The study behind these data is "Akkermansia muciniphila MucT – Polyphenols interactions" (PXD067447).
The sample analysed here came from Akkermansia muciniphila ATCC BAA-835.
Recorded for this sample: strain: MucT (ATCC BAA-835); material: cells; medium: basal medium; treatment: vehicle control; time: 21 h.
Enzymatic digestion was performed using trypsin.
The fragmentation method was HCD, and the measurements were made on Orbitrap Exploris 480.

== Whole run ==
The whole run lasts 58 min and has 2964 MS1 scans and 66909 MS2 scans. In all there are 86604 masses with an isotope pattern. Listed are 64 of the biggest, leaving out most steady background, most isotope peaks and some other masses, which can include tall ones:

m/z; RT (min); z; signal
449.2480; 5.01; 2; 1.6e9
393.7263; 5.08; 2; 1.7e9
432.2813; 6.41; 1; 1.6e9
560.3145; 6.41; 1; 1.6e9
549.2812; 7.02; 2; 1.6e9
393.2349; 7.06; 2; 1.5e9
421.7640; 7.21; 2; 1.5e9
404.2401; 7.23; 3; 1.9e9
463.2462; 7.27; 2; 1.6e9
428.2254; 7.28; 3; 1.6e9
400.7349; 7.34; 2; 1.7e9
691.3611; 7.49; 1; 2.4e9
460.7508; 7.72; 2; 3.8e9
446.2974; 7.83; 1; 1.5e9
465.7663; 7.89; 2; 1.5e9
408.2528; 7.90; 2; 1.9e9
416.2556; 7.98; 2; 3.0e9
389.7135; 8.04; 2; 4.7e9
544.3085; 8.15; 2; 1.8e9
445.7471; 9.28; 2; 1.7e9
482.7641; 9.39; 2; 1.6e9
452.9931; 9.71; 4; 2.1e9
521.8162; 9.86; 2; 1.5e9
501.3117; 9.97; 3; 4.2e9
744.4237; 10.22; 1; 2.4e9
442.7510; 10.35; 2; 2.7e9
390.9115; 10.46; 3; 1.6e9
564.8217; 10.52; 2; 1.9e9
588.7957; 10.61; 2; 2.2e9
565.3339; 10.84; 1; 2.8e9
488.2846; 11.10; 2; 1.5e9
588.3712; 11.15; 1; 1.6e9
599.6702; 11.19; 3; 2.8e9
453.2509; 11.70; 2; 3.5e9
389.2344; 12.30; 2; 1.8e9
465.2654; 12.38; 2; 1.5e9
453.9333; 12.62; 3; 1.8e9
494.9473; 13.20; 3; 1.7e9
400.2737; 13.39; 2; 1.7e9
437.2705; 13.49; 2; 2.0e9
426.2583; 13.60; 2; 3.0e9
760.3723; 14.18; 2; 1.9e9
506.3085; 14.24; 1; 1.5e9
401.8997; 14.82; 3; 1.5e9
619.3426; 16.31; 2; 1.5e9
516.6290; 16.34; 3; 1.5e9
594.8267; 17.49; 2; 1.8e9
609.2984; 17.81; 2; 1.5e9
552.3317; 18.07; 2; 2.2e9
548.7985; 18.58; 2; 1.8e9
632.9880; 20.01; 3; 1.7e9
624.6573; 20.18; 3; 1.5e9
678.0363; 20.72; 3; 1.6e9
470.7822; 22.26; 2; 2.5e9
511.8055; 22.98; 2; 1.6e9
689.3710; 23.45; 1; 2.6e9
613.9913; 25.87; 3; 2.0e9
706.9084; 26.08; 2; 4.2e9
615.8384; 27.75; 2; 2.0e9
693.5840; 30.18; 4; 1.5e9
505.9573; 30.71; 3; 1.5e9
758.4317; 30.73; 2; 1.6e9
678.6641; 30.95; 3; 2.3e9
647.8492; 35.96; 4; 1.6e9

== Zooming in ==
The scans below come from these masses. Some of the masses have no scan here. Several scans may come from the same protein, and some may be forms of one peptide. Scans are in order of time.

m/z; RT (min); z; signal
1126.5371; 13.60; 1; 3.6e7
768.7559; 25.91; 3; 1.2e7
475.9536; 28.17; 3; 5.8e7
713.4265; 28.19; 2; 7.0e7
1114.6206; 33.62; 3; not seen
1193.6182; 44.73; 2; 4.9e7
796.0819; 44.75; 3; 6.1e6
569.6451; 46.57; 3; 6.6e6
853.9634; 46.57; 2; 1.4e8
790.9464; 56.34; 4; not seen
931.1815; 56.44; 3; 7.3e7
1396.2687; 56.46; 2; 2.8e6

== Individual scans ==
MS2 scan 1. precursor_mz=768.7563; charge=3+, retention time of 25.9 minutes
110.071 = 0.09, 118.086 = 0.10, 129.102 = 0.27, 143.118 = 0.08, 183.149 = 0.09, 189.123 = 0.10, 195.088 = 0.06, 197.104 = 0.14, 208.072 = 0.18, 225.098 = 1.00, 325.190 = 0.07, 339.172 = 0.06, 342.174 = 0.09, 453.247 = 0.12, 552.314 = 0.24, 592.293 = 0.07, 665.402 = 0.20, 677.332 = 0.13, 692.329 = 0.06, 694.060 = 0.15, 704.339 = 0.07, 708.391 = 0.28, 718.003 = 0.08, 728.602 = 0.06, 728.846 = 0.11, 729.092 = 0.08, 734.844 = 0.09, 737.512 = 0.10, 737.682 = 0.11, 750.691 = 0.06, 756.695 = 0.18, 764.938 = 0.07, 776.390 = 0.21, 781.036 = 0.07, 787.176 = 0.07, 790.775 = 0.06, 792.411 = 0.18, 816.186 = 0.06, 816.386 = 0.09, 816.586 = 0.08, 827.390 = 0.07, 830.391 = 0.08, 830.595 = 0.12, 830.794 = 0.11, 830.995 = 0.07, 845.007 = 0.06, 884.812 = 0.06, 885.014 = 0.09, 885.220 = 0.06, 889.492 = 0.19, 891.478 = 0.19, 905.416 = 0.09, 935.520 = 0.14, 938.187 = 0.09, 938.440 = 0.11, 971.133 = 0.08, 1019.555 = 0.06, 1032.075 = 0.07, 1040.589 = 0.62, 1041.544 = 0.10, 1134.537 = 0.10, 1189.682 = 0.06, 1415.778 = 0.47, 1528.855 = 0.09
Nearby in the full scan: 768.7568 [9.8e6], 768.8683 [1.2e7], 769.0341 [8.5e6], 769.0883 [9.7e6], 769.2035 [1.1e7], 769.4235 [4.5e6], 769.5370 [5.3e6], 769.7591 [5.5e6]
Annotation:
592.293 → y5
792.411 → y7 +TV
891.478 → y8 +V
1189.682 → y11 +GLK
1415.778 → y13 +PE
708.391 → y13^2
1528.855 → y14 +I
764.938 → y14^2
935.520 → y17^2 +NQV
1040.589 → y19^2 +PI
694.060 → y19^3
225.098 → b2 +SH
677.332 → b6
339.172 → b6^2
889.492 → b8 +VI
129.102 → y1-18
1032.075 → y19-17^2
197.104 → a2
325.190 → int PIN
342.174 → int NQV
453.247 → int PINQ
552.314 → int PINQV
665.402 → int PINQVI
110.071 → H immonium
Assignment: SHPINQVIPEGLKVTVTENTK
Est. probability: 0.99
Source protein: Large ribosomal subunit protein uL6 (rplF, B2UQM5)

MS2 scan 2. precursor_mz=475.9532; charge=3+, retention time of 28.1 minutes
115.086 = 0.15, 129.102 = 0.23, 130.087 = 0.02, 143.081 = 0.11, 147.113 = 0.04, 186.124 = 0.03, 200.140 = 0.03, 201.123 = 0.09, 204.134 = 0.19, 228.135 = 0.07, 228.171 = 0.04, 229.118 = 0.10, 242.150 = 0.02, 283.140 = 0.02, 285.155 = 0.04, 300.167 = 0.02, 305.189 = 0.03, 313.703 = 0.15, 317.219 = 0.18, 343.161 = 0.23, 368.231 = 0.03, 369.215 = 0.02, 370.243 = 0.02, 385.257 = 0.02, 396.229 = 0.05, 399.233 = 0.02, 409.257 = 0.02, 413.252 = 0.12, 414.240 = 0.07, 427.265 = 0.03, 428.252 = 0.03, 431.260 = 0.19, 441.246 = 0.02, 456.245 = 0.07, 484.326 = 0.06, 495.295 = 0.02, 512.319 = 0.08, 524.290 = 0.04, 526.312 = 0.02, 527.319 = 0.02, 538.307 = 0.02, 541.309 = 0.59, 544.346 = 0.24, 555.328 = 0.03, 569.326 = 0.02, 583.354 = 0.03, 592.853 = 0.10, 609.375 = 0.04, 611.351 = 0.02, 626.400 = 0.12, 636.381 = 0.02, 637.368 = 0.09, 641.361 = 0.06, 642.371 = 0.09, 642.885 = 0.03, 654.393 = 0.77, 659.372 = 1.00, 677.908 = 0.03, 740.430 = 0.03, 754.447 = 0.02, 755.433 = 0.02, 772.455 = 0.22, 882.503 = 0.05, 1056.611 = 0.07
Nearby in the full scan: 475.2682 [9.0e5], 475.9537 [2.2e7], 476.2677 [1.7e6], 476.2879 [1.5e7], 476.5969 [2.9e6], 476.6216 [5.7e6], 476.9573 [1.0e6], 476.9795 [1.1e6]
Annotation:
147.113 → y1 +K
204.134 → y2 +G
317.219 → y3 +L
431.260 → y4 +N
544.346 → y5 +L
659.372 → y6 +D
772.455 → y7 +L
1056.611 → y10 +GNI
592.853 → y11^2 +K
677.908 → y13^2 +AV
143.081 → b2 +AA
242.150 → b3 +V
370.243 → b4 +K
427.265 → b5 +G
541.309 → b6 +N
654.393 → b7 +I
882.503 → b9 +LD
129.102 → y1-18
130.087 → y1-17
186.124 → y2-18
413.252 → y4-18
527.319 → y5-17
641.361 → y6-18
754.447 → y7-18
755.433 → y7-17
409.257 → b5-18
636.381 → b7-18
637.368 → b7-17
115.086 → a2
626.400 → a7
200.140 → int NI-28
201.123 → int LD-28
228.135 → int NI
228.171 → int VK
229.118 → int LD
285.155 → int GNI
300.167 → int KGN
343.161 → int DLN
399.233 → int VKGN
456.245 → int NILD
Assignment: AAVKGNILDLNLGK
Est. probability: 0.99
Source protein: Large ribosomal subunit protein uL6 (rplF, B2UQM5)

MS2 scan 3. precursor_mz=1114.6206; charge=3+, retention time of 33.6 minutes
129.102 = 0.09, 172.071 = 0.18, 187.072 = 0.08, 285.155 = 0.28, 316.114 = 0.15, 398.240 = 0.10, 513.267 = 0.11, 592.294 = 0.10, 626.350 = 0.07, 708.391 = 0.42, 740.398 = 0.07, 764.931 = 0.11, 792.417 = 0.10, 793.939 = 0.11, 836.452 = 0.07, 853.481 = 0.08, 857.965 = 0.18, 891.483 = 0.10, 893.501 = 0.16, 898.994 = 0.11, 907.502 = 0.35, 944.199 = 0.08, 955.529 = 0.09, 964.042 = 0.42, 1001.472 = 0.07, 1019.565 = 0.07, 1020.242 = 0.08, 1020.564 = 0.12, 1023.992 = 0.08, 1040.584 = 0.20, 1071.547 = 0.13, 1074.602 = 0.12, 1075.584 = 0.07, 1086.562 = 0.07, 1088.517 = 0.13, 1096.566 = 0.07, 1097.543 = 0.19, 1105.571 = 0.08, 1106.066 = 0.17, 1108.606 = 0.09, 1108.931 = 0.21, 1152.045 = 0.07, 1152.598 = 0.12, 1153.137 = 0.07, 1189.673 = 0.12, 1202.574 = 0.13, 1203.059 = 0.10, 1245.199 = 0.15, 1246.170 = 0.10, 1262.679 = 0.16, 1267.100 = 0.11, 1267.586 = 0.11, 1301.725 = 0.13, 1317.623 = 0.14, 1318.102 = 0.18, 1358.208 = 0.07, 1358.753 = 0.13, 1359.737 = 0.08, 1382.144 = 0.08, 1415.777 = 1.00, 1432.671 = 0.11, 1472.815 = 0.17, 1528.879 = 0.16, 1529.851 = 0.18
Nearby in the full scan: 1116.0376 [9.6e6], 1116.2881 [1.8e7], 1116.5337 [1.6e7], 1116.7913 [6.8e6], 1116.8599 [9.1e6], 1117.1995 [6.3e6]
Relative to scan 1, this peptide measures about 1037.59 Da heavier. Shared peaks include that scan's y5, y7, y8, y11, y13, y13^2, y14^2 and y19^2. Shifted by that mass, divided by the ion's charge: scan 1's b2 to 1262.679 (b12 here), b6^2 to 857.965 (b16^2 here).
Annotation:
592.294 → y5
792.417 → y7 +TV
891.483 → y8 +V
1019.565 → y9 +K
1189.673 → y11 +GL
1415.777 → y13 +PE
708.391 → y13^2
764.931 → y14^2 +I
1040.584 → y19^2
1245.199 → y23^2
1301.725 → y24^2 +L
1358.753 → y25^2 +N
172.071 → b2 +GN
285.155 → b3 +I
398.240 → b4 +L
513.267 → b5 +D
626.350 → b6 +L
740.398 → b7 +N
853.481 → b8 +L
1262.679 → b12
1359.737 → b13 +P
1472.815 → b14 +I
793.939 → b15^2 +N
857.965 → b16^2 +Q
907.502 → b17^2 +V
964.042 → b18^2 +I
129.102 → y1-18
836.452 → b8-17
898.994 → b17-17^2
955.529 → b18-17^2
1153.137 → b22-18^2
1108.606 → p-18^3
1108.931 → p-17^3
187.072 → int EG
Assignment: GNILDLNLGKSHPINQVIPEGLKVTVTENTK
Est. probability: 0.99
Source protein: Large ribosomal subunit protein uL6 (rplF, B2UQM5)

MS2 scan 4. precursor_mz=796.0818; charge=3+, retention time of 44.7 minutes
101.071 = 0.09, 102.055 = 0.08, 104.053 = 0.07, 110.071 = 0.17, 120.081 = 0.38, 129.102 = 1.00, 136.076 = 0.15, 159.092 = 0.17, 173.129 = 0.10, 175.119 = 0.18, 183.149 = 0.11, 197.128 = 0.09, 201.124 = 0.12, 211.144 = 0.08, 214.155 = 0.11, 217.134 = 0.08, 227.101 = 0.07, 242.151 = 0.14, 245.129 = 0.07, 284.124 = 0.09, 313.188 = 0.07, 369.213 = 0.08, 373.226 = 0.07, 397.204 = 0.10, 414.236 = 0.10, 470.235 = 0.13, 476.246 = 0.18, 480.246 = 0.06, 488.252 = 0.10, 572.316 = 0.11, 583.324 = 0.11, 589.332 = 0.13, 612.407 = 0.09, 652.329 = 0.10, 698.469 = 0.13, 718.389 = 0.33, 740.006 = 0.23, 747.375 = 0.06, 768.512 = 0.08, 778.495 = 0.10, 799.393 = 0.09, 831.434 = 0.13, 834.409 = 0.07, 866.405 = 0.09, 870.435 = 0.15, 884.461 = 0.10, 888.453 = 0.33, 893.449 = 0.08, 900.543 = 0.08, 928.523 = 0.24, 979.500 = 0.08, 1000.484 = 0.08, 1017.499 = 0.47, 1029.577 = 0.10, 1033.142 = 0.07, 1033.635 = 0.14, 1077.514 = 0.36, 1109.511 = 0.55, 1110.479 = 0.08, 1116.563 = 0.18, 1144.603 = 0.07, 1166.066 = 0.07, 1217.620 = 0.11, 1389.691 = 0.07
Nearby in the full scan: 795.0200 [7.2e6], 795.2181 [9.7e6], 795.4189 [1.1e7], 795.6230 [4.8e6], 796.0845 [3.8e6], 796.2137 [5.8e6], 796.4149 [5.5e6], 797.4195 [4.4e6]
Annotation:
175.119 → y1 +R
476.246 → y4 +SVD
589.332 → y5 +L
831.434 → y7 +NQ
888.453 → y8 +G
1017.499 → y9 +E
1116.563 → y10 +V
1217.620 → y11 +T
1389.691 → y13 +TA
893.449 → y17^2
201.124 → b2 +LS
488.252 → b4 +WT
884.461 → b8
870.435 → y8-18
470.235 → b4-18
583.324 → b5-18
173.129 → a2
284.124 → int PEG
101.071 → Q immonium
102.055 → E immonium
159.092 → W immonium
Assignment: LSWTLPEGITATVEGNQLSVDR
Est. probability: 0.99
Source protein: Large ribosomal subunit protein uL6 (rplF, B2UQM5)
Looks chimeric with: DAKVDAAAGAFVPFKLVLPLKTPIPVNFNK (4+), giving b4 414.236, y6 718.389, b9 799.393, y8 928.523, y9 1029.577

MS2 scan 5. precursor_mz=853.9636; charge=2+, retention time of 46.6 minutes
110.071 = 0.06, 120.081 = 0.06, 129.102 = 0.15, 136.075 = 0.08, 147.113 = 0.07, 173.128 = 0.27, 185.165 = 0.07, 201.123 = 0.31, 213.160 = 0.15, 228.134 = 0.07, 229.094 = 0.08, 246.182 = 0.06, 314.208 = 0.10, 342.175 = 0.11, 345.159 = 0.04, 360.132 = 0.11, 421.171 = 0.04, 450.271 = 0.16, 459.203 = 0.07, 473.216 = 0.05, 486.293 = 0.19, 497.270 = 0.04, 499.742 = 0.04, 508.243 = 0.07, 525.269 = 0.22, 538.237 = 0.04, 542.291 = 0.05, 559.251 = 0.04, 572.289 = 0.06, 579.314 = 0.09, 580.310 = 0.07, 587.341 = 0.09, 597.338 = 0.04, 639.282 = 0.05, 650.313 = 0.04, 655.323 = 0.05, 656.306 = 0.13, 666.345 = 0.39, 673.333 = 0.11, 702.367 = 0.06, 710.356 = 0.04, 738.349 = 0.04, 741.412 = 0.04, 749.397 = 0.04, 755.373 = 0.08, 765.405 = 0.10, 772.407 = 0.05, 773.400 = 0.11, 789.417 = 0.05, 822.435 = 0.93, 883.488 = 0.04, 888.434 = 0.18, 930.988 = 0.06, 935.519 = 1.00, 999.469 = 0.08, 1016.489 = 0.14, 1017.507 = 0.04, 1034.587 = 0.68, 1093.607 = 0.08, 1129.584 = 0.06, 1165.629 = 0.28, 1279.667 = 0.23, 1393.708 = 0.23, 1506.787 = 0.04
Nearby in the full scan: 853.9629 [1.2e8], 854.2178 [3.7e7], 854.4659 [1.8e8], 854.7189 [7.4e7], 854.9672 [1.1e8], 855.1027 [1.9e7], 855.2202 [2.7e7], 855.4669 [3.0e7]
Annotation:
147.113 → y1 +K
246.182 → y2 +V
450.271 → y4 +GF
579.314 → y5 +E
666.345 → y6 +S
822.435 → y8 +GV
935.519 → y9 +I
1034.587 → y10 +V
1165.629 → y11 +M
1279.667 → y12 +N
1393.708 → y13 +N
1506.787 → y14 +L
201.123 → b2 +SL
314.208 → b3 +L
542.291 → b5 +NN
673.333 → b6 +M
772.407 → b7 +V
129.102 → y1-18
525.269 → b5-17
655.323 → b6-18
656.306 → b6-17
755.373 → b7-17
173.128 → a2
228.134 → int LN
229.094 → int NN
342.175 → int LNN
345.159 → int NMV
360.132 → int NNM
421.171 → int SEGF
459.203 → int NNMV
473.216 → int LNNM
120.081 → F immonium
Assignment: SLLNNMVIGVSEGFVK
Est. probability: 0.99
Source protein: Large ribosomal subunit protein uL6 (rplF, B2UQM5)
Looks chimeric with: VLIPTKLSDVAANTLKTAGYEVIQDADTPLEK (4+), giving b2 213.160, y4 486.293, y5 587.341, y6 702.367, y7 773.400, y8 888.434, y9 1016.489

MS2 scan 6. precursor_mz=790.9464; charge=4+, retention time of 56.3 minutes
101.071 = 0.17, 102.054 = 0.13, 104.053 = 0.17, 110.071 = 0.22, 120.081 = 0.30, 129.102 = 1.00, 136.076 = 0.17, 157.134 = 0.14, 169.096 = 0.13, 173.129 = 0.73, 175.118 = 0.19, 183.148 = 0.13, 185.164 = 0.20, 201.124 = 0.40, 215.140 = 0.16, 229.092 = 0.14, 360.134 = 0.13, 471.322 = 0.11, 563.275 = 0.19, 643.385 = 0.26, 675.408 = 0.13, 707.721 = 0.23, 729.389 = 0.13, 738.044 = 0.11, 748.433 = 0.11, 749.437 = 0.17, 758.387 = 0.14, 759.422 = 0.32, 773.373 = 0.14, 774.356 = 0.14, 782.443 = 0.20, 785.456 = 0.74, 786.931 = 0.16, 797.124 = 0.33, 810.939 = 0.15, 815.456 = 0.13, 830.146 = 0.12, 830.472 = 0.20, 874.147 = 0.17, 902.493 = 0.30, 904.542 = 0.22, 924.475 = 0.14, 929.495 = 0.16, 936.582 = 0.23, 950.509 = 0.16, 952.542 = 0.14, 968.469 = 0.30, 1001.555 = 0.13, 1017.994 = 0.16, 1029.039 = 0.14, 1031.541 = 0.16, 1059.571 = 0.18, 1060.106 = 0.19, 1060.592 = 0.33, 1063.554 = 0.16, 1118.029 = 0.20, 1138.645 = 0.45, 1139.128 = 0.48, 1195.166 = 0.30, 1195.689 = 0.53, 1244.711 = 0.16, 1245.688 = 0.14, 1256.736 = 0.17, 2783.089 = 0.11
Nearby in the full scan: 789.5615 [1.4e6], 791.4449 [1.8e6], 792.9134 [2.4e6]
Annotation:
748.433 → y7
904.542 → y9 +GV
952.542 → y18^2
1060.592 → y20^2 +SE
1138.645 → y22^2 +GV
759.422 → y22^3
1195.166 → y23^2 +I
797.124 → y23^3
1244.711 → y24^2 +V
830.146 → y24^3
201.124 → b2 +SL
129.102 → y1-18
830.472 → y8-17
173.129 → a2
360.134 → int NNM
102.054 → E immonium
104.053 → M immonium
120.081 → F immonium
Assignment: SLLNNMVIGVSEGFVKNLEIVGVGFRAAVK
Est. probability: 0.90
Source protein: Large ribosomal subunit protein uL6 (rplF, B2UQM5)

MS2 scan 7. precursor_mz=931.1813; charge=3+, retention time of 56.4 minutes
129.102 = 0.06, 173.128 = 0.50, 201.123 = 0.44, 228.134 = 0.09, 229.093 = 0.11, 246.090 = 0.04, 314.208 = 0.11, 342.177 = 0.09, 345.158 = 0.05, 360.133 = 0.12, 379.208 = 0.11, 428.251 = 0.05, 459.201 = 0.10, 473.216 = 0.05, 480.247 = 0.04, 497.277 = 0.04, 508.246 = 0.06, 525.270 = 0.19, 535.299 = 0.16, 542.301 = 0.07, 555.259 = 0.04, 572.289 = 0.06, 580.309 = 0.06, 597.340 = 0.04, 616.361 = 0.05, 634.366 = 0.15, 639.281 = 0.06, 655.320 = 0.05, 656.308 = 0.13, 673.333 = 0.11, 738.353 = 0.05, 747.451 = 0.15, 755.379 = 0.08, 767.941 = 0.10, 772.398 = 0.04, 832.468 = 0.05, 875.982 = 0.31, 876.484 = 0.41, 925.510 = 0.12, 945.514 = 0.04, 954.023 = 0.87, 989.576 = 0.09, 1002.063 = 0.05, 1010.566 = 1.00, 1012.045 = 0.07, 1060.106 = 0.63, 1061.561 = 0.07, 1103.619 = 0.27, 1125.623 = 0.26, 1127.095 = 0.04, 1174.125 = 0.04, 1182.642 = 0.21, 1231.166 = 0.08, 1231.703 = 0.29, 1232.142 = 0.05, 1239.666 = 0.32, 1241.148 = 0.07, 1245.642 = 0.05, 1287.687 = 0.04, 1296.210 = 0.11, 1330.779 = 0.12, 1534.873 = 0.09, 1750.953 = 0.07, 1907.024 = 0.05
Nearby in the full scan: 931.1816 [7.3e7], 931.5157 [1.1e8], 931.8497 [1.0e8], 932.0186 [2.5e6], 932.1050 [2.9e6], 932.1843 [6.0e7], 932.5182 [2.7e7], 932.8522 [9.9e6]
Compared with scan 6, the neutral mass is about 369.23 Da lighter. Shared peaks include that scan's b2. Moved by the same mass, divided by the ion's charge: scan 6's y7 to 379.208 (y3 here), y9 to 535.299 (y5 here), y18^2 to 767.941 (y14^2 here), y20^2 to 875.982 (y16^2 here), y22^2 to 954.023 (y18^2 here).
Annotation:
379.208 → y3 +GFR
535.299 → y5 +GV
634.366 → y6 +V
747.451 → y7 +I
876.484 → y8 +E
989.576 → y9 +L
1103.619 → y10 +N
1231.703 → y11 +K
616.361 → y11^2
1330.779 → y12 +V
1534.873 → y14 +GF
767.941 → y14^2
832.468 → y15^2 +E
1750.953 → y16 +S
875.982 → y16^2
925.510 → y17^2 +V
1907.024 → y18 +G
954.023 → y18^2
1010.566 → y19^2 +I
1060.106 → y20^2 +V
1125.623 → y21^2 +M
1182.642 → y22^2 +N
1239.666 → y23^2 +N
1296.210 → y24^2 +L
201.123 → b2 +SL
314.208 → b3 +L
428.251 → b4 +N
673.333 → b6 +NM
772.398 → b7 +V
945.514 → y18-17^2
1002.063 → y19-17^2
1174.125 → y22-17^2
1287.687 → y24-17^2
525.270 → b5-17
655.320 → b6-18
656.308 → b6-17
755.379 → b7-17
173.128 → a2
228.134 → int LN
229.093 → int NN
246.090 → int NM
342.177 → int LNN
345.158 → int NMV
360.133 → int NNM
459.201 → int NNMV
473.216 → int LNNM
Assignment: SLLNNMVIGVSEGFVKNLEIVGVGFR
Est. probability: 0.99
Source protein: Large ribosomal subunit protein uL6 (rplF, B2UQM5)

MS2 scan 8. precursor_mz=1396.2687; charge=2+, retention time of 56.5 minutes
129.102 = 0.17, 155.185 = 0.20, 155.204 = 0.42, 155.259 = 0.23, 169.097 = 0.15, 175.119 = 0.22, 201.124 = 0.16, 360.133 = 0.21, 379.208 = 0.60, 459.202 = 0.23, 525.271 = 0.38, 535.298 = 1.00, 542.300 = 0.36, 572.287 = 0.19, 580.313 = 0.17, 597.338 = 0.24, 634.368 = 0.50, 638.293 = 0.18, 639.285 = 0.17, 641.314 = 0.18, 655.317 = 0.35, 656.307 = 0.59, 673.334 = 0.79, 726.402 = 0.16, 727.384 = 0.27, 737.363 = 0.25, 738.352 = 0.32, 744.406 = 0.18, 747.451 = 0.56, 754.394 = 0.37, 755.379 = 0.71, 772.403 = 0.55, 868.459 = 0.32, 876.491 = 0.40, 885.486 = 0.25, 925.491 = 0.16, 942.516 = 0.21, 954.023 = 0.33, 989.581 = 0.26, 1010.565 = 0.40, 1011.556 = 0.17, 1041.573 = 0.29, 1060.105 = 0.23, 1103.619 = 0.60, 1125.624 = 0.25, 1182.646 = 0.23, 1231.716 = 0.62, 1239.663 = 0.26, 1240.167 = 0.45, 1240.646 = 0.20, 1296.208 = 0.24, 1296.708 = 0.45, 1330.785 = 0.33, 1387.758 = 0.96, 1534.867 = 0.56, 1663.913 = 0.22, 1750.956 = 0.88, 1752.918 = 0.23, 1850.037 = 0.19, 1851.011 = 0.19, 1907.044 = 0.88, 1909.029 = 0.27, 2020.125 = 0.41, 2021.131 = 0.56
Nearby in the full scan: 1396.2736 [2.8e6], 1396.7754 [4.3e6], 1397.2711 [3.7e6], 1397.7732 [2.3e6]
The same neutral mass as scan 7, in a different charge state and at about the same time. The peaks in common include scan 7's y18, y18^2, y19^2, y20^2, y21^2, y22^2, y23^2 and y24^2.
Annotation:
175.119 → y1 +R
379.208 → y3 +GF
535.298 → y5 +GV
634.368 → y6 +V
747.451 → y7 +I
876.491 → y8 +E
989.581 → y9 +L
1103.619 → y10 +N
1231.716 → y11 +K
1330.785 → y12 +V
1534.867 → y14 +GF
1663.913 → y15 +E
1750.956 → y16 +S
1850.037 → y17 +V
1907.044 → y18 +G
954.023 → y18^2
2020.125 → y19 +I
1010.565 → y19^2
1060.105 → y20^2 +V
1125.624 → y21^2 +M
1182.646 → y22^2 +N
1239.663 → y23^2 +N
1296.208 → y24^2 +L
201.124 → b2 +SL
542.300 → b5 +LNN
673.334 → b6 +M
772.403 → b7 +V
885.486 → b8 +I
942.516 → b9 +G
1041.573 → b10 +V
525.271 → b5-17
655.317 → b6-18
656.307 → b6-17
754.394 → b7-18
755.379 → b7-17
868.459 → b8-17
925.491 → b9-17
744.406 → a7
1387.758 → p-17^2
360.133 → int NNM
459.202 → int NNMV
1240.167 → y23^2 iso1
1296.708 → y24^2 iso1
2021.131 → y19 iso1
Assignment: SLLNNMVIGVSEGFVKNLEIVGVGFR
Est. probability: 0.99
Source protein: Large ribosomal subunit protein uL6 (rplF, B2UQM5)

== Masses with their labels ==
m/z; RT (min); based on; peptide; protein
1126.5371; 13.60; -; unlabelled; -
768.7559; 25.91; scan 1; SHPINQVIPEGLKVTVTENTK; rplF
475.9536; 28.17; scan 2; AAVKGNILDLNLGK; rplF
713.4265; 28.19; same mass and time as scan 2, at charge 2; AAVKGNILDLNLGK; rplF
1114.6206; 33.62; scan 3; GNILDLNLGKSHPINQVIPEGLKVTVTENTK; rplF
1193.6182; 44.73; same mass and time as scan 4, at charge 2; LSWTLPEGITATVEGNQLSVDR; rplF
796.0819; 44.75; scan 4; LSWTLPEGITATVEGNQLSVDR; rplF
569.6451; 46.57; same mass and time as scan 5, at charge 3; SLLNNMVIGVSEGFVK; rplF
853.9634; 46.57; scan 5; SLLNNMVIGVSEGFVK; rplF
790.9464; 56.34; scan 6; SLLNNMVIGVSEGFVKNLEIVGVGFRAAVK; rplF
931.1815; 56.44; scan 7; SLLNNMVIGVSEGFVKNLEIVGVGFR; rplF
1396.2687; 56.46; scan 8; SLLNNMVIGVSEGFVKNLEIVGVGFR; rplF

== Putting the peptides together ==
- Scans 1, 2, 3, 4, 5, 6, 7 and 8: 7 peptides of Large ribosomal subunit protein uL6 (rplF, B2UQM5). These scans cover residues 33-54 and 70-130 of its 179 residues.